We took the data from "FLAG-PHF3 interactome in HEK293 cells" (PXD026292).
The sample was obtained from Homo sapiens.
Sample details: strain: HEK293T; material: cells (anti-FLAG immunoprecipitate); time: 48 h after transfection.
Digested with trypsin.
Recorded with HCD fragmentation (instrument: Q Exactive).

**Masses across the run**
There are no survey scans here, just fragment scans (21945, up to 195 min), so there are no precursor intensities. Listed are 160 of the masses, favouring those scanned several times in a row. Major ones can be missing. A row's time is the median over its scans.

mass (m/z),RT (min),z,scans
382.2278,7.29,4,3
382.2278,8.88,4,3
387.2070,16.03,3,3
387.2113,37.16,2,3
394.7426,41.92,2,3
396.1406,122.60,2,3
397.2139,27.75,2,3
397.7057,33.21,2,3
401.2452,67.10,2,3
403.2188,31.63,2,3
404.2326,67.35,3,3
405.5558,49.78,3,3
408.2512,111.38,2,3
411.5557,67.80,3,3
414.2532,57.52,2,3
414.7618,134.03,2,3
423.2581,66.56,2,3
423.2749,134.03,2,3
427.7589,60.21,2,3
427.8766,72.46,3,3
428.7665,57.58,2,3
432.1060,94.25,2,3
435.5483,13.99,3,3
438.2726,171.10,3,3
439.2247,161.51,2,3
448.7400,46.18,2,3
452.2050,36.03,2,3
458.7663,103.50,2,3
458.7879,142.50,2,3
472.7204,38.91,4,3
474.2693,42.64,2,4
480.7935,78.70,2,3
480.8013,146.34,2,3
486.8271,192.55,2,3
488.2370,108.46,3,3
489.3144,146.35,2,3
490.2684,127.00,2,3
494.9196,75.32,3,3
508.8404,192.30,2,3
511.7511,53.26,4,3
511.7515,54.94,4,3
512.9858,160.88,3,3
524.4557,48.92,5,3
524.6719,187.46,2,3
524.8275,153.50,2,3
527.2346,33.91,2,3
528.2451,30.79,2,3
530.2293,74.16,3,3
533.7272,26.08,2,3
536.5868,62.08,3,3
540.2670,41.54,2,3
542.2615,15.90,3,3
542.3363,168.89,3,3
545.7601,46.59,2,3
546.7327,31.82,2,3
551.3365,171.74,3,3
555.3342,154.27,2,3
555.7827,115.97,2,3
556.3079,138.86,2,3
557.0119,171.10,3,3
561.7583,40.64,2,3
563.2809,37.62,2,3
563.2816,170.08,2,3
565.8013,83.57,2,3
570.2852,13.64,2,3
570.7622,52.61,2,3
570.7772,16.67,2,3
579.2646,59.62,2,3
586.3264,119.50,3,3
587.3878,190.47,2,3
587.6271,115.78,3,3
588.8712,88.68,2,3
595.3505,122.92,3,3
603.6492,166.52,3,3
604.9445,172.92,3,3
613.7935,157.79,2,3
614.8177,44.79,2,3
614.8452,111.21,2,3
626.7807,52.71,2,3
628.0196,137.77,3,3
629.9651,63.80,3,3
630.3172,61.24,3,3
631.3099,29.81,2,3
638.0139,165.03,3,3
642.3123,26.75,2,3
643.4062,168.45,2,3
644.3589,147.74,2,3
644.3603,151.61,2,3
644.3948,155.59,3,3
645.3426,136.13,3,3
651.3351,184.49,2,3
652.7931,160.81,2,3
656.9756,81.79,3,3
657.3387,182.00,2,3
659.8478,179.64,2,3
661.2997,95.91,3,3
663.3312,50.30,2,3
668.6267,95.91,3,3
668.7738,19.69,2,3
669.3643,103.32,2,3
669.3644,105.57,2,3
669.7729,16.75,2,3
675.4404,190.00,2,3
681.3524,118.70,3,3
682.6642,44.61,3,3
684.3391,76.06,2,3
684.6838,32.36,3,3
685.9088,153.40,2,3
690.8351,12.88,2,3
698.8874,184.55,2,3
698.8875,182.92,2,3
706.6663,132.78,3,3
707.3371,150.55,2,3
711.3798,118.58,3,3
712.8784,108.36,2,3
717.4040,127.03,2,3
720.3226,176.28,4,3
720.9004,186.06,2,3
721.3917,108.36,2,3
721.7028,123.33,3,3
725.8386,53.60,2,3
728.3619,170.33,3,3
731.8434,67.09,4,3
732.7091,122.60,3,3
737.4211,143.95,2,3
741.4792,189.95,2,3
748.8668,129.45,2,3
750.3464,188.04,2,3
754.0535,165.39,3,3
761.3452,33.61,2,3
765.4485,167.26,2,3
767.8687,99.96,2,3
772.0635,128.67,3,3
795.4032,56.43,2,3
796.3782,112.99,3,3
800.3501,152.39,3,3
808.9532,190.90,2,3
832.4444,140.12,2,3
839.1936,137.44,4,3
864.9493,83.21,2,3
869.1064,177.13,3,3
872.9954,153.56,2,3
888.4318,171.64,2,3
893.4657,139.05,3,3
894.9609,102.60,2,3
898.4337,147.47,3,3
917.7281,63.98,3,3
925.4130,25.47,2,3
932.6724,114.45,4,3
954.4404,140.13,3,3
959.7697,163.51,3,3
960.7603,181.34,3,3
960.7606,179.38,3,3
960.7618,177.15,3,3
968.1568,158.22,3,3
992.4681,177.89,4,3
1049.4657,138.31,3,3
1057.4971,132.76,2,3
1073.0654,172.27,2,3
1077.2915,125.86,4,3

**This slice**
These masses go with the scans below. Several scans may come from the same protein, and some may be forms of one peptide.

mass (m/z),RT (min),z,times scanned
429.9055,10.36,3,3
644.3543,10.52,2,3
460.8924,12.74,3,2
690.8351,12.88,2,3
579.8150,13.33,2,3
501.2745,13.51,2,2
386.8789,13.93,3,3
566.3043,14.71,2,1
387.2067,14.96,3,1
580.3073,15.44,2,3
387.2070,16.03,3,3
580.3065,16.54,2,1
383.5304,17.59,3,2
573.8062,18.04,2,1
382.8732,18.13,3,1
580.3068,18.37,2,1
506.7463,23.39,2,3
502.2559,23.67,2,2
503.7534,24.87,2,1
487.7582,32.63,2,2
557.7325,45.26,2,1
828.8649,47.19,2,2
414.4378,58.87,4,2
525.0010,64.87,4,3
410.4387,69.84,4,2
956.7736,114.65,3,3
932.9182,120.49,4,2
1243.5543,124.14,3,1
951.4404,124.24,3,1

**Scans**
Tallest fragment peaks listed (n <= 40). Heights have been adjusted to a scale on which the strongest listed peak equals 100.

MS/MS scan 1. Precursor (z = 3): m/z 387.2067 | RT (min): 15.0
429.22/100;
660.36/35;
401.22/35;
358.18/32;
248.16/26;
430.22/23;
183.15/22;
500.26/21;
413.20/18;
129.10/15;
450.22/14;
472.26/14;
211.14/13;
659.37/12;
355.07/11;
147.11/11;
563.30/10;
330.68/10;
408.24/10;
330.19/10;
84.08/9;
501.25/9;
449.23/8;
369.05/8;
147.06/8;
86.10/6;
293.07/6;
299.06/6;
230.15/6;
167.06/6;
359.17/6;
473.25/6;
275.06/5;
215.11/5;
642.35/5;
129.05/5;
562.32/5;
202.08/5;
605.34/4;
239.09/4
Ion assignments: y1 +K at 147.11, y2 +T at 248.16, y4 +SN[Deamidated] at 450.22, y5 +L at 563.30, y6 +P at 660.36, y6²⁺ at 330.68, b3 +RSN at 358.18, b4 +A at 429.22, b4²⁺ at 215.11, b5 +A at 500.26, y1-H2O at 129.10, y2-H2O at 230.15, y6-H2O at 642.35, a3 at 330.19, a4 at 401.22, a5 at 472.26, internal-PL-CO at 183.15, internal-SN at 202.08, internal-PL at 211.14, internal-PLSN[Deamidated] at 413.20, K-NH3 immonium at 84.08, L/I immonium at 86.10
Candidate: RSNAAPLSN[Deamidated]TK (95%)
From: PHD finger protein 3 (PHF3, Q92576)

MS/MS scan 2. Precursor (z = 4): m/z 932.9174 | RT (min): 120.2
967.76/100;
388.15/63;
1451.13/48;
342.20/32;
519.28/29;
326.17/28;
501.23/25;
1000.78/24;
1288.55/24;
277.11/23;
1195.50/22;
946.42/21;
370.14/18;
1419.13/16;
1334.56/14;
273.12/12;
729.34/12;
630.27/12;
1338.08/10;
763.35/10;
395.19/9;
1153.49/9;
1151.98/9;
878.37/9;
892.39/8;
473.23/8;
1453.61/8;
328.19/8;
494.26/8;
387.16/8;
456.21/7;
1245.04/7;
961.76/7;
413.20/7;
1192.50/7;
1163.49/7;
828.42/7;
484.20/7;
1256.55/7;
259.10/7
Ion assignments: y5 at 519.28, y7 +ED at 763.35, y8 +D at 878.37, y10 +M[Oxidation]K at 1153.49, y21²⁺ at 1151.98, y22²⁺ +S at 1195.50, y23²⁺ +V at 1245.04, y24²⁺ +S at 1288.55, y25²⁺ +V at 1338.08, y25³⁺ at 892.39, y27²⁺ +PE at 1451.13, y27³⁺ at 967.76, y28³⁺ +V at 1000.78, b3 +NSG at 259.10, b4 +Q[Deamidated] at 388.15, b5 +I at 501.23, b6 +E at 630.27, b7 +V at 729.34, b8 +V at 828.42, y24-CH4SO²⁺ at 1256.55, y27-CH4SO²⁺ at 1419.13, b4-H2O at 370.14, b5-NH3 at 484.20, a5 at 473.23, internal-VPE at 326.17, internal-EVV at 328.19, internal-IEV at 342.20, internal-PEVS at 413.20
Candidate: NSGQ[Deamidated]IEVVPEVSVSSSHSSVSSC[Methylthio]LEM[Oxidation]KDEDGLDSK (50%) or N[Deamidated]SGQIEVVPEVSVSSSHSSVSSC[Methylthio]LEM[Oxidation]KDEDGLDSK (40%)
From: PHD finger protein 3 (PHF3, Q92576)

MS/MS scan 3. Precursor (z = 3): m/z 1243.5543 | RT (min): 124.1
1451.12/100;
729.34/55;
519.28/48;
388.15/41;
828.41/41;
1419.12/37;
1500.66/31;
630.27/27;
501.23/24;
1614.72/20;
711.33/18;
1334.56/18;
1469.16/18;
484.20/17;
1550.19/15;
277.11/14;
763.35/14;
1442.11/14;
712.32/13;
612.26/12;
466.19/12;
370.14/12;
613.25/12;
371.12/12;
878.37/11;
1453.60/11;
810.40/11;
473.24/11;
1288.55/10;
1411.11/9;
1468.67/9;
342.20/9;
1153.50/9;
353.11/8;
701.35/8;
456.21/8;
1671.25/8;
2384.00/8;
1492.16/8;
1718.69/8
Ion assignments: y5 at 519.28, y7 +ED at 763.35, y8 +D at 878.37, y10 +M[Oxidation]K at 1153.50, y15 at 1718.69, y27²⁺ at 1451.12, y28²⁺ +V at 1500.66, y29²⁺ +V at 1550.19, y30²⁺ +E at 1614.72, y31²⁺ +I at 1671.25, b4 at 388.15, b5 +I at 501.23, b6 +E at 630.27, b7 +V at 729.34, b8 +V at 828.41, y27-CH4SO²⁺ at 1419.12, y27-H2O²⁺ at 1442.11, b4-H2O at 370.14, b4-NH3 at 371.12, b5-NH3 at 484.20, b6-H2O at 612.26, b6-NH3 at 613.25, b7-H2O at 711.33, b8-H2O at 810.40, a5 at 473.24, a7 at 701.35, internal-IEV at 342.20
Candidate: N[Deamidated]SGQIEVVPEVSVSSSHSSVSSC[Methylthio]LEM[Oxidation]KDEDGLDSK (80%) or NSGQ[Deamidated]IEVVPEVSVSSSHSSVSSC[Methylthio]LEM[Oxidation]KDEDGLDSK (5%)
From: PHD finger protein 3 (PHF3, Q92576)

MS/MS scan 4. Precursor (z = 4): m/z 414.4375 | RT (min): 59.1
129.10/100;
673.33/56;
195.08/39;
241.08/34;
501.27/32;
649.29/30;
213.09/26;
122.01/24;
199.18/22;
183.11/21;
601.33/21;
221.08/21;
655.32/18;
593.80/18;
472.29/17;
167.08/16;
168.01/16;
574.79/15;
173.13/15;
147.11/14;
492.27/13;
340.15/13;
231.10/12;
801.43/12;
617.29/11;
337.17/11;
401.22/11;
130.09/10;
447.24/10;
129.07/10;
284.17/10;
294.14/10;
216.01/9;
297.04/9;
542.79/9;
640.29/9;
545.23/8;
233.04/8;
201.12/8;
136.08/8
Ion assignments: y1 +K at 147.11, y2 +H at 284.17, y3 +Y at 447.24, y5 +PE at 673.33, y5²⁺ at 337.17, y6 +K at 801.43, y6²⁺ at 401.22, y8²⁺ +SL at 501.27, y9²⁺ +M[Oxidation] at 574.79, y10²⁺ +C[Methylthio] at 649.29, y1-H2O at 129.10, y1-NH3 at 130.09, y5-H2O at 655.32, y8-H2O²⁺ at 492.27, y9-CH4SO²⁺ at 542.79, y10-CH4SO²⁺ at 617.29, y10-H2O²⁺ at 640.29, b2-H2O at 241.08, b3-H2O at 340.15, a2 at 231.10, internal-SL-CO at 173.13, internal-SL-H2O at 183.11, internal-SL at 201.12, internal-C[Methylthio]M[Oxidation] at 297.04, Y immonium at 136.08
Candidate: EEVC[Methylthio]M[Oxidation]SLKPEYHK (99%)
From: PHD finger protein 3 (PHF3, Q92576)

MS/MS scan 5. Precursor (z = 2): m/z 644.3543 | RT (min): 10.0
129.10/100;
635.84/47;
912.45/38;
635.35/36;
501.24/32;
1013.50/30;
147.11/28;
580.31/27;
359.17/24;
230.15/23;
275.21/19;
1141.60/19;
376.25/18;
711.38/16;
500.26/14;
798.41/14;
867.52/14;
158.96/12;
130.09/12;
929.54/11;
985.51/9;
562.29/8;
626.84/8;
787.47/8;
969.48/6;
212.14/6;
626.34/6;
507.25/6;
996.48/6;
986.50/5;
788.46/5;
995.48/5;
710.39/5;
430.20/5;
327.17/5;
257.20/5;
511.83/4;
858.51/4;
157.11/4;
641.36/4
Ion assignments: y1 +K at 147.11, y2 +K at 275.21, y3 +T at 376.25, y7 at 787.47, y8 +A at 858.51, y9 +A at 929.54, b3 +RSN[Deamidated] at 359.17, b4 +A at 430.20, b5 +A at 501.24, b7 +PL at 711.38, b8 +S at 798.41, b9 +N at 912.45, b10 +T at 1013.50, b10²⁺ at 507.25, b11 +K at 1141.60, y1-H2O at 129.10, y1-NH3 at 130.09, y2-H2O at 257.20, b10-H2O at 995.48, b10-NH3 at 996.48, b11-H2O²⁺ at 562.29, a10 at 985.51, precursor-H2O²⁺ at 635.35, precursor-NH3²⁺ at 635.84, internal-TK-H2O at 212.14, internal-TK at 230.15, internal-PLSNTK at 641.36
Candidate: RSN[Deamidated]AAPLSNTKK (98%)
From: PHD finger protein 3 (PHF3, Q92576)

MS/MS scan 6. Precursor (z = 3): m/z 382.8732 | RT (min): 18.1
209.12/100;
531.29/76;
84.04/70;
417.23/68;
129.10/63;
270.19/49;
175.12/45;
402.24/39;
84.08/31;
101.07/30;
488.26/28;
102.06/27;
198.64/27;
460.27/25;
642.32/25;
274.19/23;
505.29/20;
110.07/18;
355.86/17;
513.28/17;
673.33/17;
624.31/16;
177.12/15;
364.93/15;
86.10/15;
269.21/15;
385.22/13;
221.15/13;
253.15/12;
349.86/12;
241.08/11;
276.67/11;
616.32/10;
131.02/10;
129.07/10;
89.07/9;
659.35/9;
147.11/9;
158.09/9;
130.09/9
Ion assignments: y1 +R at 175.12, y2 +V at 274.19, y3 +Q at 402.24, y4 +E at 531.29, y5 +Q at 659.35, b2 +RL at 270.19, b3 +M[Oxidation] at 417.23, b3²⁺ at 209.12, b4 +A at 488.26, b5 +Q at 616.32, y1-NH3 at 158.09, y3-NH3 at 385.22, y4-H2O at 513.28, y5-NH3 at 642.32, a4 at 460.27, E-H2O immonium at 84.04, L/I immonium at 86.10, Q immonium at 101.07, E immonium at 102.06
Candidate: RLM[Oxidation]AQEQVR (99%)
From: PHD finger protein 3 (PHF3, Q92576)

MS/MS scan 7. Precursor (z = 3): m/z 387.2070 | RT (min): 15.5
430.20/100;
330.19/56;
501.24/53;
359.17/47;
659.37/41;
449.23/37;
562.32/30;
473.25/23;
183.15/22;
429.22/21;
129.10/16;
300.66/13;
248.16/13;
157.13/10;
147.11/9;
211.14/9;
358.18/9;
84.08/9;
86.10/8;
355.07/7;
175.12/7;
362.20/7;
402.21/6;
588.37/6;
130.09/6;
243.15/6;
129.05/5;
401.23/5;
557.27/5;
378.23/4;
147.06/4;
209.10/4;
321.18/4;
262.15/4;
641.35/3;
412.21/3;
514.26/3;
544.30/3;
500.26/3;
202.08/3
Against scan 5, this peptide measures about 128.09 Da lighter. Shared peaks include that scan's b3, b4, b5 and y1. Moved by the same mass: that scan's y3 to 248.16 (y2 here), y7 to 659.37 (y6 here).
Ion assignments: y1 +K at 147.11, y2 +T at 248.16, y3 +N at 362.20, y4 +S at 449.23, y5 +L at 562.32, y6 +P at 659.37, y6²⁺ at 330.19, y8²⁺ +AA at 401.23, b3 +RSN[Deamidated] at 359.17, b4 +A at 430.20, b5 +A at 501.24, y1-H2O at 129.10, y1-NH3 at 130.09, y5-H2O at 544.30, y6-H2O at 641.35, y6-H2O²⁺ at 321.18, a4 at 402.21, a5 at 473.25, internal-PL-CO at 183.15, internal-SN at 202.08, internal-PL at 211.14, K-NH3 immonium at 84.08, L/I immonium at 86.10
Candidate: RSN[Deamidated]AAPLSNTK (98%)
From: PHD finger protein 3 (PHF3, Q92576)

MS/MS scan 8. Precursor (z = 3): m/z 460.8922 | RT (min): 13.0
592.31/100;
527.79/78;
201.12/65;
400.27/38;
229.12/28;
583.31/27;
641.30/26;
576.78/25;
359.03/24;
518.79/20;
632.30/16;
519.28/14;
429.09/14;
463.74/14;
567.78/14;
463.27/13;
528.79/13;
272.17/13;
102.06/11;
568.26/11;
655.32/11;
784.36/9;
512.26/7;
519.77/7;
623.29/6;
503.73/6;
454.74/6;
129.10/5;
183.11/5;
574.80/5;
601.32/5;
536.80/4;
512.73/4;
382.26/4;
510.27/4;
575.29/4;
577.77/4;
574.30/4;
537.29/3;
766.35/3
Ion assignments: y3 +PRK at 400.27, y8²⁺ at 512.26, y9²⁺ +E at 576.78, y10²⁺ +E at 641.30, b2 +VE at 229.12, y1-H2O at 129.10, y3-H2O at 382.26, y8-H3PO4²⁺ at 463.27, y9-H3PO4²⁺ at 527.79, y9-H2O²⁺ at 567.78, y9-NH3²⁺ at 568.26, y10-H3PO4²⁺ at 592.31, y10-H2O²⁺ at 632.30, a2 at 201.12, E immonium at 102.06
Candidate: VEENSVRS[Phospho]PRK (80%)
From: PHD finger protein 3 (PHF3, Q92576), if the peptide is right

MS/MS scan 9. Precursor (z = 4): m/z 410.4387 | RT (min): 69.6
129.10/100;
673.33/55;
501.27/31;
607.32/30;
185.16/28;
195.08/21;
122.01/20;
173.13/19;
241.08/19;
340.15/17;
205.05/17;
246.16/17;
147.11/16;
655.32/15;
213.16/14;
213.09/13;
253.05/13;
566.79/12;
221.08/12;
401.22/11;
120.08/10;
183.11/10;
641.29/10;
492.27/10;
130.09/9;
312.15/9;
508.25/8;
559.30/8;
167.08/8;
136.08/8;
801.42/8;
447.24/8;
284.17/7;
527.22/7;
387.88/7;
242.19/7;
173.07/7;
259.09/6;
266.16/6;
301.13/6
Compared with scan 4, this peptide measures about 16.00 Da lighter. Recurring here: scan 4's y1, y2, y3, y5, y6, y6²⁺ and y8²⁺. Shifted by that mass, divided by the ion's charge: that scan's y9²⁺ to 566.79, y10²⁺ to 641.29.
Ion assignments: y1 +K at 147.11, y2 +H at 284.17, y3 +Y at 447.24, y5 +PE at 673.33, y6 +K at 801.42, y6²⁺ at 401.22, y8²⁺ +SL at 501.27, y9²⁺ +M at 566.79, y10²⁺ +C[Methylthio] at 641.29, b2 +EE at 259.09, y1-H2O at 129.10, y1-NH3 at 130.09, y2-H2O at 266.16, y5-H2O at 655.32, y8-H2O²⁺ at 492.27, b2-H2O at 241.08, b3-H2O at 340.15, internal-PEYH at 527.22, Y immonium at 136.08
Candidate: EEVC[Methylthio]MSLKPEYHK (99%)
From: PHD finger protein 3 (PHF3, Q92576)

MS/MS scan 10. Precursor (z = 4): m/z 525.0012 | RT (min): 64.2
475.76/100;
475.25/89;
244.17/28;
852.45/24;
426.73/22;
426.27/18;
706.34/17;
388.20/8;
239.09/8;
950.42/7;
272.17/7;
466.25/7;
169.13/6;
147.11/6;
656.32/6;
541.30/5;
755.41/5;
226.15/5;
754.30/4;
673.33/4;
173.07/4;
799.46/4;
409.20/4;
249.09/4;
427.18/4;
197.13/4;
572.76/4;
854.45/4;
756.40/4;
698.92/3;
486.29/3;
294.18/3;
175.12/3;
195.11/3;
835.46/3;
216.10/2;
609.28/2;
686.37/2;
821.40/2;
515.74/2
Ion assignments: y1 +K at 147.11, y5 at 673.33, b2 +SQ at 216.10
Candidate: SQVKEEVC[Methylthio]M[Oxidation]SLKPEYHK (60%)
From: PHD finger protein 3 (PHF3, Q92576), if the peptide is right

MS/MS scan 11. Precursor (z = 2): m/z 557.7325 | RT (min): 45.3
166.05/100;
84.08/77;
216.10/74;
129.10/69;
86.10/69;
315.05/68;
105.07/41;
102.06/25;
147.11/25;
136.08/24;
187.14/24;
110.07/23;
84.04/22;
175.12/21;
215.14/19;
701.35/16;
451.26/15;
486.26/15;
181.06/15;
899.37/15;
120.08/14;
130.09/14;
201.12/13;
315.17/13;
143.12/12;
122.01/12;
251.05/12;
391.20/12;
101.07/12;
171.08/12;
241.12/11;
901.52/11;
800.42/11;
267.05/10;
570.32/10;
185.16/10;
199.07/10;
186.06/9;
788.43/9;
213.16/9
Ion assignments: y1 +M[Oxidation] at 166.05, y2 +C[Methylthio] at 315.05, y7 at 899.37, b2 +SQ at 216.10, b3 +V at 315.17, b6 +KEE at 701.35, y2-CH4SO at 251.05, b2-NH3 at 199.07, internal-VKEE at 486.26, E-H2O immonium at 84.04, K-NH3 immonium at 84.08, Q immonium at 101.07, E immonium at 102.06
Candidate: SQVKEEVC[Methylthio]M[Oxidation] (99%)
From: PHD finger protein 3 (PHF3, Q92576)

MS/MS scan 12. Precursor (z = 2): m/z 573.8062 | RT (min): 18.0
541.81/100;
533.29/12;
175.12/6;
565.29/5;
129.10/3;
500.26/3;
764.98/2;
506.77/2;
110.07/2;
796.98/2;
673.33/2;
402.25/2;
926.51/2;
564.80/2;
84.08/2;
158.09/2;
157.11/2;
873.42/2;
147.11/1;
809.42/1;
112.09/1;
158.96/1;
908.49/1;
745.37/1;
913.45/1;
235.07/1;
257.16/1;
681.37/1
Ion assignments: y1 +R at 175.12, y3 +QV at 402.25, b6 at 745.37, b7 +Q at 873.42, y1-H2O at 157.11, y1-NH3 at 158.09, y2-NH3 at 257.16, y8-CH4SO at 926.51, b6-CH4SO at 681.37, b7-CH4SO at 809.42, b8-CH4SO at 908.49, precursor-CH4SO²⁺ at 541.81, precursor-H2O²⁺ at 564.80, precursor-NH3²⁺ at 565.29, R-NH3 immonium at 112.09
Candidate: RLM[Oxidation]AQEQVR (75%)
From: PHD finger protein 3 (PHF3, Q92576), if the peptide is right

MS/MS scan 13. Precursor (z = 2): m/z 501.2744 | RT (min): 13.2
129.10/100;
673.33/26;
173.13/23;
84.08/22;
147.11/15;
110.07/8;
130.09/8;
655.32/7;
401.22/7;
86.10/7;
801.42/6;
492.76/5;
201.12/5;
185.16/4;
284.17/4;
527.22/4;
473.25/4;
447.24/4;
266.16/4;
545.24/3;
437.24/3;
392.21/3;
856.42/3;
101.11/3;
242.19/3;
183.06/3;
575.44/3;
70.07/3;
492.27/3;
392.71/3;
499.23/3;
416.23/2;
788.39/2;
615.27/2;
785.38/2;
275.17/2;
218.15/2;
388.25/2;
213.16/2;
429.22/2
Compared with scan 9, this peptide measures about 637.19 Da lighter. Recurring here: scan 9's y1, y2, y3, y5, y6 and y6²⁺.
Ion assignments: y1 +K at 147.11, y2 +H at 284.17, y3 +Y at 447.24, y5 +PE at 673.33, y6 +K at 801.42, y6²⁺ at 401.22, b2 +SL at 201.12, y1-H2O at 129.10, y1-NH3 at 130.09, y2-H2O at 266.16, y3-H2O at 429.22, y5-H2O at 655.32, y6-H2O²⁺ at 392.21, y6-NH3²⁺ at 392.71, a2 at 173.13, precursor-H2O²⁺ at 492.27, precursor-NH3²⁺ at 492.76, internal-LK at 242.19, internal-PEYH at 527.22, P immonium at 70.07, K-NH3 immonium at 84.08, L/I immonium at 86.10, K immonium at 101.11, H immonium at 110.07
Candidate: SLKPEYHK (99%)
From: PHD finger protein 3 (PHF3, Q92576)

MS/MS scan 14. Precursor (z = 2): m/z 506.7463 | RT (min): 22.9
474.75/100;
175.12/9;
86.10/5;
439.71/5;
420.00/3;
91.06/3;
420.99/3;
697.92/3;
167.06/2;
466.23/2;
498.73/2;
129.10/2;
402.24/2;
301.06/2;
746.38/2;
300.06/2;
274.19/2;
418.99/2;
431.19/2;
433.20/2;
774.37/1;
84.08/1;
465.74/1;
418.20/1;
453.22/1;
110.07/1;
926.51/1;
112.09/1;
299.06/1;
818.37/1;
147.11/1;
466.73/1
Ion assignments: y1 +R at 175.12, y2 +V at 274.19, y3 +Q at 402.24, b7-CH4SO at 774.37, precursor-CH4SO²⁺ at 474.75, L/I immonium at 86.10, R-NH3 immonium at 112.09
Candidate: LM[Oxidation]AQEQVR and a sodium ion in place of a proton (+21.982 Da), position not fixed by the fragments (30%)
From: PHD finger protein 3 (PHF3, Q92576), if the peptide is right

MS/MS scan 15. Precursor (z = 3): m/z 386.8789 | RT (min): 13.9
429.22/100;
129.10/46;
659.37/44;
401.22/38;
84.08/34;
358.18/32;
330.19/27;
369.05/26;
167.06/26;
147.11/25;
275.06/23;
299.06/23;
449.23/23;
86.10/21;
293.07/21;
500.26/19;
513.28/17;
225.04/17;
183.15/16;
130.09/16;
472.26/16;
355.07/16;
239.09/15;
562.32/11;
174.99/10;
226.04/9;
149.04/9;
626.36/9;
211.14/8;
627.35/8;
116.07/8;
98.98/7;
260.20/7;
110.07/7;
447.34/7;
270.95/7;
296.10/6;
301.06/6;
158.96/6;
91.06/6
Compared with scan 1, this peptide measures about 0.98 Da lighter. Shared peaks include that scan's b3, b4, b5 and y1. Shifted by that mass, divided by the ion's charge: scan 1's y4 to 449.23, y5 to 562.32, y6 to 659.37, y6²⁺ to 330.19.
Ion assignments: y1 +K at 147.11, y4 +SNT at 449.23, y5 +L at 562.32, y6 +P at 659.37, y6²⁺ at 330.19, y8²⁺ +AA at 401.22, b3 +RSN at 358.18, b4 +A at 429.22, b5 +A at 500.26, y1-H2O at 129.10, y1-NH3 at 130.09, y2-NH3²⁺ at 116.07, a5 at 472.26, internal-PL-CO at 183.15, internal-PL at 211.14, K-NH3 immonium at 84.08, L/I immonium at 86.10
Candidate: RSNAAPLSNTK (99%)
From: PHD finger protein 3 (PHF3, Q92576)

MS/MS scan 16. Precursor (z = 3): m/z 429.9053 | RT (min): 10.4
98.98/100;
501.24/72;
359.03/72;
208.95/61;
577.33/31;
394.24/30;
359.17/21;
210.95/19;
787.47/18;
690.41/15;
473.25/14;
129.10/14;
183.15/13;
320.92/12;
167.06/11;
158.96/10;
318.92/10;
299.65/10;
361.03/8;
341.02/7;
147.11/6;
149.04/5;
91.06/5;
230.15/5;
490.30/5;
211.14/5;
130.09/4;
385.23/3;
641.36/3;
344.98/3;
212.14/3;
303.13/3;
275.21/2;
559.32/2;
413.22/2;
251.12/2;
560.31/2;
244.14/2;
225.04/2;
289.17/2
The same neutral mass as scan 5, at another charge and at about the same time. Shared peaks include that scan's b3, b5, y1, y2 and y7.
Ion assignments: y1 +K at 147.11, y2 +K at 275.21, y4 +NT at 490.30, y5 +S at 577.33, y5²⁺ at 289.17, y6 +L at 690.41, y7 +P at 787.47, y7²⁺ at 394.24, b2 +RS at 244.14, b3 +N[Deamidated] at 359.17, b5 +AA at 501.24, b5²⁺ at 251.12, b6²⁺ +P at 299.65, y1-H2O at 129.10, y1-NH3 at 130.09, y5-H2O at 559.32, y5-NH3 at 560.31, y7-H2O²⁺ at 385.23, a5 at 473.25, internal-SNT at 303.13, internal-PLSNTK at 641.36
Candidate: RSN[Deamidated]AAPLSNTKK (99%)
From: PHD finger protein 3 (PHF3, Q92576)

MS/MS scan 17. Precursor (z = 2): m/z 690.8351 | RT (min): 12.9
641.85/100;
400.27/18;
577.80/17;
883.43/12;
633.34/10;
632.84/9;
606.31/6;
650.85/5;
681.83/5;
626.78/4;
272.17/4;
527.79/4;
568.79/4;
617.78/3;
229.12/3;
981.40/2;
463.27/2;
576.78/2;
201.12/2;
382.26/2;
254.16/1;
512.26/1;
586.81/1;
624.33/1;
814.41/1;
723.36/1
Ion assignments: y3 +PRK at 400.27, y5 +RS[Phospho] at 723.36, y8²⁺ +NSV at 512.26, y9²⁺ +E at 576.78, b2 +VE at 229.12, b7 at 814.41, b8 +S[Phospho] at 981.40, b10²⁺ +PR at 617.78, y3-H2O at 382.26, y8-H3PO4²⁺ at 463.27, y9-H3PO4²⁺ at 527.79, b8-H3PO4 at 883.43, b10-H3PO4²⁺ at 568.79, a2 at 201.12, precursor-H3PO4²⁺ at 641.85, precursor-H2O²⁺ at 681.83, internal-PR at 254.16
Candidate: VEENSVRS[Phospho]PRK (98%)
From: PHD finger protein 3 (PHF3, Q92576)

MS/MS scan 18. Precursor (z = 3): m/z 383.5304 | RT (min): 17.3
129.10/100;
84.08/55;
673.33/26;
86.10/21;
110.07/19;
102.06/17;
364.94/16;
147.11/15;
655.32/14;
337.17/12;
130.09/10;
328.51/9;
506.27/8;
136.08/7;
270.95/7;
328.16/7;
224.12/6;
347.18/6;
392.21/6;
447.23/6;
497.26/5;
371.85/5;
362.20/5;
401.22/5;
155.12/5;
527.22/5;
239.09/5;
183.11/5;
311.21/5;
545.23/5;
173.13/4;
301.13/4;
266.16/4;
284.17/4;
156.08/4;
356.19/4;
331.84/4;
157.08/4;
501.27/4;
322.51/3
Relative to scan 4, the neutral mass is about 506.15 Da lighter. The peaks in common include that scan's y1, y2, y3, y5, y5²⁺, y6²⁺ and y8²⁺.
Ion assignments: y1 +K at 147.11, y2 +H at 284.17, y3 +Y at 447.23, y3²⁺ at 224.12, y5 +PE at 673.33, y5²⁺ at 337.17, y6²⁺ +K at 401.22, y8²⁺ +SL at 501.27, y1-H2O at 129.10, y1-NH3 at 130.09, y2-H2O at 266.16, y5-H2O at 655.32, y5-H2O²⁺ at 328.16, y6-H2O²⁺ at 392.21, precursor-CH4SO³⁺ at 362.20, internal-PEYH at 527.22, K-NH3 immonium at 84.08, L/I immonium at 86.10, E immonium at 102.06, H immonium at 110.07, Y immonium at 136.08
Candidate: M[Oxidation]SLKPEYHK (99%)
From: PHD finger protein 3 (PHF3, Q92576)

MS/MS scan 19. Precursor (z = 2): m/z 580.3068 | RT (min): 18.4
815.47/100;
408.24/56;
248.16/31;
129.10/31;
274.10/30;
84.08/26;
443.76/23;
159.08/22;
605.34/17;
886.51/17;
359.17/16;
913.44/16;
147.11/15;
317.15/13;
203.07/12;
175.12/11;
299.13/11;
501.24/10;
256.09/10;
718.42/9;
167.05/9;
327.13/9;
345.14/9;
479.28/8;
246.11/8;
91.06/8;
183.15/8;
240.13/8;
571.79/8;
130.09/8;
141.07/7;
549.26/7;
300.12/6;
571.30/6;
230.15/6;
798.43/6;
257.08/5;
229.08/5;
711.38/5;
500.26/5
The same neutral mass as scan 7, at another charge, but 3 min later. Shared peaks include that scan's b3, b5, y1 and y2.
Ion assignments: y1 +K at 147.11, y2 +T at 248.16, b3 +RSN[Deamidated] at 359.17, b5 +AA at 501.24, b7 +PL at 711.38, y1-H2O at 129.10, y1-NH3 at 130.09, y2-H2O at 230.15, precursor-H2O²⁺ at 571.30, precursor-NH3²⁺ at 571.79, K-NH3 immonium at 84.08
Candidate: RSN[Deamidated]AAPLSNTK (80%)
From: PHD finger protein 3 (PHF3, Q92576), if the peptide is right

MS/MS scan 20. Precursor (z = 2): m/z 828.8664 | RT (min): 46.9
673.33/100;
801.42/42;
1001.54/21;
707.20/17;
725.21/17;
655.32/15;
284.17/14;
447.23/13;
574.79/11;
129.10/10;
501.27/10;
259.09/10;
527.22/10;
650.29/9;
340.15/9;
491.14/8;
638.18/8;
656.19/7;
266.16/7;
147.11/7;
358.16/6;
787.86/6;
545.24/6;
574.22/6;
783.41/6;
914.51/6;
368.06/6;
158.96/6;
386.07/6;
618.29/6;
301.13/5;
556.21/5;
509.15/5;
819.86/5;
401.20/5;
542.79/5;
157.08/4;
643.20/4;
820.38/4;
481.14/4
Compared with scan 4, this peptide measures about 2.00 Da heavier. Shared peaks include scan 4's y1, y2, y3, y5, y6, y8²⁺ and y9²⁺. Moved by the same mass, divided by the ion's charge: scan 4's y10²⁺ to 650.29.
Ion assignments: y1 +K at 147.11, y2 +H at 284.17, y3 +Y at 447.23, y5 +PE at 673.33, y6 +K at 801.42, y7 +L at 914.51, y8 +S at 1001.54, y8²⁺ at 501.27, y9²⁺ +M[Oxidation] at 574.79, y10²⁺ +C[Trioxidation] at 650.29, b2 +EE at 259.09, b3 +V at 358.16, b4 +C[Trioxidation] at 509.15, b5 +M[Oxidation] at 656.19, y1-H2O at 129.10, y2-H2O at 266.16, y5-H2O at 655.32, y6-H2O at 783.41, y9-CH4SO²⁺ at 542.79, y10-CH4SO²⁺ at 618.29, b3-H2O at 340.15, b4-H2O at 491.14, b5-H2O at 638.18, b6-H2O at 725.21, precursor-H2O²⁺ at 819.86, internal-YH at 301.13, internal-C[Trioxidation]M[Oxidation]S-H2O at 368.06, internal-C[Trioxidation]M[Oxidation]S at 386.07, internal-PEYH at 527.22
Candidate: EEVC[Trioxidation]M[Oxidation]SLKPEYHK (90%)
From: PHD finger protein 3 (PHF3, Q92576)

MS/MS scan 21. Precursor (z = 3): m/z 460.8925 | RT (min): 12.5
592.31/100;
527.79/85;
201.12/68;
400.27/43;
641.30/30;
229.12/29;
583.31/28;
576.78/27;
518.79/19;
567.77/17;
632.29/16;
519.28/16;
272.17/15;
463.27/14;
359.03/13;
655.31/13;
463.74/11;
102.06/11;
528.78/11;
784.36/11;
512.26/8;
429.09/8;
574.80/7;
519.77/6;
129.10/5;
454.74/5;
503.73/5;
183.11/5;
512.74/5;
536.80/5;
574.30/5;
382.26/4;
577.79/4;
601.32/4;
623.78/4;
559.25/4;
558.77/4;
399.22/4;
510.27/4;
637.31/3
Same neutral mass as scan 17, in a different charge state and at about the same time. Recurring here: scan 17's b2, y3, y8²⁺ and y9²⁺.
Ion assignments: y3 +PRK at 400.27, y8²⁺ at 512.26, y9²⁺ +E at 576.78, y10²⁺ +E at 641.30, b2 +VE at 229.12, y1-H2O at 129.10, y3-H2O at 382.26, y8-H3PO4²⁺ at 463.27, y9-H3PO4²⁺ at 527.79, y9-H2O²⁺ at 567.77, y10-H3PO4²⁺ at 592.31, y10-H2O²⁺ at 632.29, a2 at 201.12, E immonium at 102.06
Candidate: VEENSVRS[Phospho]PRK (90%)
From: PHD finger protein 3 (PHF3, Q92576)

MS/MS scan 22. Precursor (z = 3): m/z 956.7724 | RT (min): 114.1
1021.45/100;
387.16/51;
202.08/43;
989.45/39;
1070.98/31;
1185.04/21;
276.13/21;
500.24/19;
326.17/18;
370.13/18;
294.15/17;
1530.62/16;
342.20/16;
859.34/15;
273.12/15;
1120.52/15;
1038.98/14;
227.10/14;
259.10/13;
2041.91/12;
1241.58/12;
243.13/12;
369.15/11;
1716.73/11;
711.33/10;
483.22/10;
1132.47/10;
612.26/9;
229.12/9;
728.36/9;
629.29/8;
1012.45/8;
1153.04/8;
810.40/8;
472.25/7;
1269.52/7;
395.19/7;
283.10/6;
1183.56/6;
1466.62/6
Ion assignments: y2 +M[Oxidation]K at 294.15, y7 at 859.34, y10 +SSV at 1132.47, y11 +H at 1269.52, y14 +SSS at 1530.62, y16 +SV at 1716.73, y19 +PEV at 2041.91, y19²⁺ at 1021.45, y20²⁺ +V at 1070.98, y21²⁺ +V at 1120.52, y22²⁺ +E at 1185.04, y23²⁺ +I at 1241.58, b2 +NS at 202.08, b3 +G at 259.10, b4 +Q at 387.16, b5 +I at 500.24, b6 +E at 629.29, b7 +V at 728.36, y14-CH4SO at 1466.62, y19-CH4SO²⁺ at 989.45, y19-H2O²⁺ at 1012.45, y20-CH4SO²⁺ at 1038.98, y22-CH4SO²⁺ at 1153.04, b4-H2O at 369.15, b4-NH3 at 370.13, b5-NH3 at 483.22, b6-NH3 at 612.26, b7-NH3 at 711.33, b8-NH3 at 810.40, a5 at 472.25, internal-PE at 227.10, internal-EV at 229.12, internal-IE at 243.13, internal-SGQ at 273.12, internal-VPE at 326.17, internal-IEV at 342.20
Candidate: NSGQIEVVPEVSVSSSHSSVSSC[Methylthio]LEM[Oxidation]K (99%)
From: PHD finger protein 3 (PHF3, Q92576)

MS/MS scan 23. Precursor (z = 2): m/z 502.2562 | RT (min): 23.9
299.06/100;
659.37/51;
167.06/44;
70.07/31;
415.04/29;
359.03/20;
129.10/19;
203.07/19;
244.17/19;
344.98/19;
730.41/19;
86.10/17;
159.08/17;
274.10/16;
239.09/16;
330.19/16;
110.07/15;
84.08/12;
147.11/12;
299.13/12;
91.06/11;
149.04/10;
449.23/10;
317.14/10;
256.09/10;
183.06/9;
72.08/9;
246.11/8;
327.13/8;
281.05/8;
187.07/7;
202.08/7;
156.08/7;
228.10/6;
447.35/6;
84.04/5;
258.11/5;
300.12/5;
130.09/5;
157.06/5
Relative to scan 7, this peptide measures about 156.10 Da lighter. Shared peaks include scan 7's y1, y4, y6 and y6²⁺. Shifted by that mass: that scan's b3 to 203.07 (b2 here), b4 to 274.10 (b3 here).
Ion assignments: y1 +K at 147.11, y4 +SNT at 449.23, y6 +PL at 659.37, y6²⁺ at 330.19, y7 +A at 730.41, b2 +SN[Deamidated] at 203.07, b3 +A at 274.10, y1-H2O at 129.10, y1-NH3 at 130.09, b3-H2O at 256.09, b4-H2O at 327.13, a3 at 246.11, internal-N[Deamidated]AA at 258.11, P immonium at 70.07, K-NH3 immonium at 84.08, L/I immonium at 86.10
Candidate: SN[Deamidated]AAPLSNTK (98%)
From: PHD finger protein 3 (PHF3, Q92576)

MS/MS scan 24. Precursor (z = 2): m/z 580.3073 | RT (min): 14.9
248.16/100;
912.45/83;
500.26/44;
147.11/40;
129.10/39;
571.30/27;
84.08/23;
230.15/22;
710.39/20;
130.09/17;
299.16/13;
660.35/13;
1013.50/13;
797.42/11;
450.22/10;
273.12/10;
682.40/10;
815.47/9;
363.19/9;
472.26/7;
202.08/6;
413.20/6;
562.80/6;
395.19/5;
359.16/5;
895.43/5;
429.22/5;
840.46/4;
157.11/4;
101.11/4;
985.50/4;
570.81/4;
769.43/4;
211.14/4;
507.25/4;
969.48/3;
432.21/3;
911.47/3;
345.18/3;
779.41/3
The same neutral mass as scan 1, in a different charge state and at about the same time. Shared peaks include that scan's b4, b5, y1, y2, y4 and y6.
Ion assignments: y1 +K at 147.11, y2 +T at 248.16, y3 +N[Deamidated] at 363.19, y4 +S at 450.22, y6 +PL at 660.35, b4 at 429.22, b5 +A at 500.26, b6²⁺ +P at 299.16, b7 +L at 710.39, b8 +S at 797.42, b9 +N[Deamidated] at 912.45, b10 +T at 1013.50, b10²⁺ at 507.25, y1-H2O at 129.10, y1-NH3 at 130.09, y2-H2O at 230.15, y3-H2O at 345.18, y4-H2O at 432.21, y10-H2O at 985.50, b8-H2O at 779.41, b9-NH3 at 895.43, a5 at 472.26, a7 at 682.40, a8 at 769.43, precursor-H2O²⁺ at 571.30, internal-SN at 202.08, internal-PL at 211.14, internal-SNA at 273.12, internal-PLSN[Deamidated] at 413.20, K-NH3 immonium at 84.08, K immonium at 101.11
Candidate: RSNAAPLSN[Deamidated]TK (99%)
From: PHD finger protein 3 (PHF3, Q92576)

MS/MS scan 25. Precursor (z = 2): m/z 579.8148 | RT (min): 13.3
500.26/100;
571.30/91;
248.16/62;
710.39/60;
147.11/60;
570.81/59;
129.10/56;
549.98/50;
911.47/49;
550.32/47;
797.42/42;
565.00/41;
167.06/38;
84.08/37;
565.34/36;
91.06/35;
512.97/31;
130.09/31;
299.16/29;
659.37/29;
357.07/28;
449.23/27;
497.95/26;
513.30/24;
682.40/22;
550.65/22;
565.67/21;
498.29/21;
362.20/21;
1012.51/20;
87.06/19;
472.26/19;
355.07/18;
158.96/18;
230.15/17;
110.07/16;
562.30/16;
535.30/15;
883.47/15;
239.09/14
Same neutral mass as scan 15, at another charge. The peaks in common include scan 15's b5, y1, y4 and y6.
Ion assignments: y1 +K at 147.11, y2 +T at 248.16, y3 +N at 362.20, y4 +S at 449.23, y6 +PL at 659.37, b5 at 500.26, b6²⁺ +P at 299.16, b7 +L at 710.39, b8 +S at 797.42, b9 +N at 911.47, b10 +T at 1012.51, y1-H2O at 129.10, y1-NH3 at 130.09, y2-H2O at 230.15, a5 at 472.26, a7 at 682.40, a9 at 883.47, precursor-H2O²⁺ at 570.81, precursor-NH3²⁺ at 571.30, K-NH3 immonium at 84.08, N immonium at 87.06
Candidate: RSNAAPLSNTK (99%)
From: PHD finger protein 3 (PHF3, Q92576)

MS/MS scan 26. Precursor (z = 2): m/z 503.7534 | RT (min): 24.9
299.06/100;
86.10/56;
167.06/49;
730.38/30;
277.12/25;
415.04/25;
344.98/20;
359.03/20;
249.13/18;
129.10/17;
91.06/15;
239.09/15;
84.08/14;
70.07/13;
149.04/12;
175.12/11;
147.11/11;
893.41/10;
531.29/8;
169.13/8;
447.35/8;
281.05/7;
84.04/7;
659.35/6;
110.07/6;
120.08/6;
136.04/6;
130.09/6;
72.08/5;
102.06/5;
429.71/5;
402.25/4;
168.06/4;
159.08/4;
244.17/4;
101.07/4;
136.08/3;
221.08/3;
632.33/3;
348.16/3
Relative to scan 6, the neutral mass is about 140.11 Da lighter. The peaks in common include that scan's y1, y3, y4 and y5. Shifted by that mass: that scan's b3 to 277.12 (b2 here), b4 to 348.16 (b3 here).
Ion assignments: y1 +R at 175.12, y3 +QV at 402.25, y4 +E at 531.29, y5 +Q at 659.35, y6 +A at 730.38, y7 +M[Dioxidation] at 893.41, b2 +LM[Dioxidation] at 277.12, b3 +A at 348.16, a2 at 249.13, V immonium at 72.08, E-H2O immonium at 84.04, L/I immonium at 86.10, Q immonium at 101.07, E immonium at 102.06
Candidate: LM[Dioxidation]AQEQVR (90%)
From: PHD finger protein 3 (PHF3, Q92576)

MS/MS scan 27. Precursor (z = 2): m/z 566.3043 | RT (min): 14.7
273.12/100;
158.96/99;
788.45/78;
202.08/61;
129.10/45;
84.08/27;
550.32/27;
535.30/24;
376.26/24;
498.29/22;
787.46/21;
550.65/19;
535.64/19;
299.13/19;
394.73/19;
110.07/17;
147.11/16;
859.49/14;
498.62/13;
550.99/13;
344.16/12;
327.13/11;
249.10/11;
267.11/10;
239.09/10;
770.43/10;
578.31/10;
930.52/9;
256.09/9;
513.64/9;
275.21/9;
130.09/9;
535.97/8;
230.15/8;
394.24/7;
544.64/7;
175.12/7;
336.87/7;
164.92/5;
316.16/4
Relative to scan 5, this peptide measures about 156.10 Da lighter. Shared peaks include scan 5's y1, y2 and y3.
Ion assignments: y1 +K at 147.11, y2 +K at 275.21, y3 +T at 376.26, y5 +SN[Deamidated] at 578.31, y7 +PL at 788.45, y7²⁺ at 394.73, y8 +A at 859.49, y9 +A at 930.52, b2 +SN at 202.08, b3 +A at 273.12, b4 +A at 344.16, y1-H2O at 129.10, y1-NH3 at 130.09, y7-H2O at 770.43, b3-NH3 at 256.09, b4-NH3 at 327.13, a4 at 316.16, internal-TK at 230.15, K-NH3 immonium at 84.08
Candidate: SNAAPLSN[Deamidated]TKK (98%)
From: PHD finger protein 3 (PHF3, Q92576)

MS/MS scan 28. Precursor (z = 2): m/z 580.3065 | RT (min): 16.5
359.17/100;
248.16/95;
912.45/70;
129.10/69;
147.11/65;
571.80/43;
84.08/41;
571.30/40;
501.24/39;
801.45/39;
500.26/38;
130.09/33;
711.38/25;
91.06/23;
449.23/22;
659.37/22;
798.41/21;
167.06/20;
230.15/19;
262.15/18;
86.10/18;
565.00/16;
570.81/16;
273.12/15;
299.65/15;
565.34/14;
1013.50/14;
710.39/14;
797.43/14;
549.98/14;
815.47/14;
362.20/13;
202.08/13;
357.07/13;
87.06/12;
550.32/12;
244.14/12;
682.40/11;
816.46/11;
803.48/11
Same neutral mass as scan 7, at another charge. The peaks in common include that scan's b3, b5, y1, y2, y3, y4 and y6.
Ion assignments: y1 +K at 147.11, y2 +T at 248.16, y3 +N at 362.20, y4 +S at 449.23, y6 +PL at 659.37, y8 +AA at 801.45, b2 +RS at 244.14, b3 +N[Deamidated] at 359.17, b5 +AA at 501.24, b6²⁺ +P at 299.65, b7 +L at 711.38, b8 +S at 798.41, b9 +N at 912.45, b10 +T at 1013.50, y1-H2O at 129.10, y1-NH3 at 130.09, y2-H2O at 230.15, precursor-H2O²⁺ at 571.30, precursor-NH3²⁺ at 571.80, internal-SN at 202.08, K-NH3 immonium at 84.08, L/I immonium at 86.10, N immonium at 87.06
Candidate: RSN[Deamidated]AAPLSNTK (99%)
From: PHD finger protein 3 (PHF3, Q92576)

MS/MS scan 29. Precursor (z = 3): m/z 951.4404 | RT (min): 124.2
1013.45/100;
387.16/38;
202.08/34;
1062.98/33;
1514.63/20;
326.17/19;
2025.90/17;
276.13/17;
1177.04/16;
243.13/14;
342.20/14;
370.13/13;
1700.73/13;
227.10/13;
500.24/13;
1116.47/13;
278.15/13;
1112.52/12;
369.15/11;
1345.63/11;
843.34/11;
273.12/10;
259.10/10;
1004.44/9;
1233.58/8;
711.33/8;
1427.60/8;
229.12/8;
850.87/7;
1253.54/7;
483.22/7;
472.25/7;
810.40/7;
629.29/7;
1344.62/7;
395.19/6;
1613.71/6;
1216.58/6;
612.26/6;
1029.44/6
Relative to scan 22, this peptide measures about 16.00 Da lighter. Recurring here: scan 22's b2, b3, b4, b5 and b6. Shifted by that mass: scan 22's y2 to 278.15, y7 to 843.34, y10 to 1116.47, y11 to 1253.54, y14 to 1514.63.
Ion assignments: y2 +MK at 278.15, y7 at 843.34, y9 +SV at 1029.44, y10 +S at 1116.47, y11 +H at 1253.54, y13 +SS at 1427.60, y14 +S at 1514.63, y15 +V at 1613.71, y16 +S at 1700.73, y16²⁺ at 850.87, y19 +PEV at 2025.90, y19²⁺ at 1013.45, y20²⁺ +V at 1062.98, y21²⁺ +V at 1112.52, y22²⁺ +E at 1177.04, y23²⁺ +I at 1233.58, b2 +NS at 202.08, b3 +G at 259.10, b4 +Q at 387.16, b5 +I at 500.24, b6 +E at 629.29, y19-H2O²⁺ at 1004.44, b4-H2O at 369.15, b4-NH3 at 370.13, b5-NH3 at 483.22, b6-NH3 at 612.26, b7-NH3 at 711.33, b8-NH3 at 810.40, a5 at 472.25, internal-PE at 227.10, internal-EV at 229.12, internal-IE at 243.13, internal-SGQ at 273.12, internal-VPE at 326.17, internal-IEV at 342.20
Candidate: NSGQIEVVPEVSVSSSHSSVSSC[Methylthio]LEMK (99%)
From: PHD finger protein 3 (PHF3, Q92576)

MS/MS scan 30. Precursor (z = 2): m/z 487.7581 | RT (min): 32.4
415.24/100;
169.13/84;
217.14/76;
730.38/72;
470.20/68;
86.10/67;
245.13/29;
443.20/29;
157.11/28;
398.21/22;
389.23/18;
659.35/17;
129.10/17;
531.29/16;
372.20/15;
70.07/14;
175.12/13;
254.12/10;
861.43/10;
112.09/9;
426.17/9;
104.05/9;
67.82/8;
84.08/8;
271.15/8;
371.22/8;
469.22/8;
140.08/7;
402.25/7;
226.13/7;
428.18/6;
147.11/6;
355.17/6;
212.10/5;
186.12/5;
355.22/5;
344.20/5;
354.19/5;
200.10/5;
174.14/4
Against scan 26, this peptide measures about 31.99 Da lighter. Shared peaks include scan 26's y1, y3, y4, y5 and y6. Moved by the same mass: scan 26's b2 to 245.13, y7 to 861.43.
Ion assignments: y1 +R at 175.12, y3 +QV at 402.25, y4 +E at 531.29, y5 +Q at 659.35, y6 +A at 730.38, y7 +M at 861.43, b2 +LM at 245.13, y1-H2O at 157.11, a2 at 217.14, L/I immonium at 86.10, M immonium at 104.05, R-NH3 immonium at 112.09
Candidate: LMAQEQVR (99%)
From: PHD finger protein 3 (PHF3, Q92576)

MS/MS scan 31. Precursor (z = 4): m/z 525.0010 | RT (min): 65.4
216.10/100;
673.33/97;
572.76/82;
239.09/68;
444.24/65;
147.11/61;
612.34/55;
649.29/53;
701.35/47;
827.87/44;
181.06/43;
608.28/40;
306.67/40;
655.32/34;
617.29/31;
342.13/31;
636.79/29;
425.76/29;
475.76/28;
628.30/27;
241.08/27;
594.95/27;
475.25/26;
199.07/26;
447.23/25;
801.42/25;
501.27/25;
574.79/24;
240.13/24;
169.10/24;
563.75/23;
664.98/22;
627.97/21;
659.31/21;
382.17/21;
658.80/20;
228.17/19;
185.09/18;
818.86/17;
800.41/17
Against scan 4, the neutral mass is about 442.25 Da heavier. Shared peaks include scan 4's y1, y3, y5, y6, y8²⁺, y9²⁺ and y10²⁺.
Ion assignments: y1 +K at 147.11, y3 +YH at 447.23, y5 +PE at 673.33, y6 +K at 801.42, y8²⁺ +SL at 501.27, y9²⁺ +M[Oxidation] at 574.79, y10²⁺ +C[Methylthio] at 649.29, y13²⁺ +EEV at 827.87, y14³⁺ +K at 594.95, y15³⁺ +V at 627.97, b2 +SQ at 216.10, b6 at 701.35, b7 +V at 800.41, y5-H2O at 655.32, y10-CH4SO²⁺ at 617.29, y13-H2O²⁺ at 818.86, b2-NH3 at 199.07, internal-VK at 228.17, y15³⁺ iso1 at 628.30
Candidate: SQVKEEVC[Methylthio]M[Oxidation]SLKPEYHK (99%)
From: PHD finger protein 3 (PHF3, Q92576)

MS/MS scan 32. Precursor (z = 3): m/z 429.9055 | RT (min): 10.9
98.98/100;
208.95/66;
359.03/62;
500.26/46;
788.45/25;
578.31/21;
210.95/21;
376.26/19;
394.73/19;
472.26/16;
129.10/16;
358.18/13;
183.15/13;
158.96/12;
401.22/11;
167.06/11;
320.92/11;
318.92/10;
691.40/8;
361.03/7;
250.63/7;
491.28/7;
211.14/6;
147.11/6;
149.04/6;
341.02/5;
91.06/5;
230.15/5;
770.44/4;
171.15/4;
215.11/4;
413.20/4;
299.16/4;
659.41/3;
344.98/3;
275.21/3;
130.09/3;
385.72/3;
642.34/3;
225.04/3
The same neutral mass as scan 5, at another charge. A modification may sit on another residue here, which would move the fragments between the two sites. Recurring here: that scan's y1, y2 and y3.
Ion assignments: y1 +K at 147.11, y2 +K at 275.21, y3 +T at 376.26, y4 +N[Deamidated] at 491.28, y5 +S at 578.31, y6 +L at 691.40, y7 +P at 788.45, y7²⁺ at 394.73, b3 +RSN at 358.18, b4²⁺ +A at 215.11, b5 +A at 500.26, b5²⁺ at 250.63, b6²⁺ +P at 299.16, y1-H2O at 129.10, y1-NH3 at 130.09, y7-H2O at 770.44, y7-H2O²⁺ at 385.72, a5 at 472.26, internal-PLSN[Deamidated] at 413.20, internal-PLSN[Deamidated]TK at 642.34
Candidate: RSNAAPLSN[Deamidated]TKK (99%)
From: PHD finger protein 3 (PHF3, Q92576)

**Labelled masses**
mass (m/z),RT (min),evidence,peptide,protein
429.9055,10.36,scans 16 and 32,RSNAAPLSN[Deamidated]TKK,PHF3
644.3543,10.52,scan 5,RSN[Deamidated]AAPLSNTKK,PHF3
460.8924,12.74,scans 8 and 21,VEENSVRS[Phospho]PRK,PHF3
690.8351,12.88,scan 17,VEENSVRS[Phospho]PRK,PHF3
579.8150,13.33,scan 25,RSNAAPLSNTK,PHF3
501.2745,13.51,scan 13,SLKPEYHK,PHF3
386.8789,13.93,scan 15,RSNAAPLSNTK,PHF3
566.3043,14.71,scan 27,SNAAPLSN[Deamidated]TKK,PHF3
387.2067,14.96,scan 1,RSNAAPLSN[Deamidated]TK,PHF3
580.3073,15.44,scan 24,RSNAAPLSN[Deamidated]TK,PHF3
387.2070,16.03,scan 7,RSN[Deamidated]AAPLSNTK,PHF3
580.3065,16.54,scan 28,RSN[Deamidated]AAPLSNTK,PHF3
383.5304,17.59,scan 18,M[Oxidation]SLKPEYHK,PHF3
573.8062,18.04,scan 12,RLM[Oxidation]AQEQVR (uncertain),"PHF3, if the peptide is right"
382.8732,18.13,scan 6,RLM[Oxidation]AQEQVR,PHF3
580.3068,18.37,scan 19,RSN[Deamidated]AAPLSNTK (uncertain),"PHF3, if the peptide is right"
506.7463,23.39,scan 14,"LM[Oxidation]AQEQVR and a sodium ion in place of a proton (+21.982 Da), position not fixed by the fragments (only a guess)","PHF3, if the peptide is right"
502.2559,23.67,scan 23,SN[Deamidated]AAPLSNTK,PHF3
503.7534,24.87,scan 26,LM[Dioxidation]AQEQVR,PHF3
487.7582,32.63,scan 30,LMAQEQVR,PHF3
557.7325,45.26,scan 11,SQVKEEVC[Methylthio]M[Oxidation],PHF3
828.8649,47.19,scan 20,EEVC[Trioxidation]M[Oxidation]SLKPEYHK,PHF3
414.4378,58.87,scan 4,EEVC[Methylthio]M[Oxidation]SLKPEYHK,PHF3
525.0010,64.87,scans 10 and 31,SQVKEEVC[Methylthio]M[Oxidation]SLKPEYHK,PHF3
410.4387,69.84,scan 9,EEVC[Methylthio]MSLKPEYHK,PHF3
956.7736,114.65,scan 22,NSGQIEVVPEVSVSSSHSSVSSC[Methylthio]LEM[Oxidation]K,PHF3
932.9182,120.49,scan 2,NSGQ[Deamidated]IEVVPEVSVSSSHSSVSSC[Methylthio]LEM[Oxidation]KDEDGLDSK (site uncertain),PHF3
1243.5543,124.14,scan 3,N[Deamidated]SGQIEVVPEVSVSSSHSSVSSC[Methylthio]LEM[Oxidation]KDEDGLDSK (site uncertain),PHF3
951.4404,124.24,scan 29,NSGQIEVVPEVSVSSSHSSVSSC[Methylthio]LEMK,PHF3

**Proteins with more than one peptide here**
- Scans 1, 2, 3, 4, 5, 6, 7, 9, 11, 13, 15, 16, 17, 18, 20, 21, 22, 23, 24, 25, 26, 27, 28, 29, 30, 31 and 32: 14 peptides of PHD finger protein 3 (PHF3, Q92576). These scans cover residues 118-128, 131-139, 149-160, 179-195 and 203-237 of its 2039 residues. Scans 8, 10, 12, 14 and 19 may belong here too.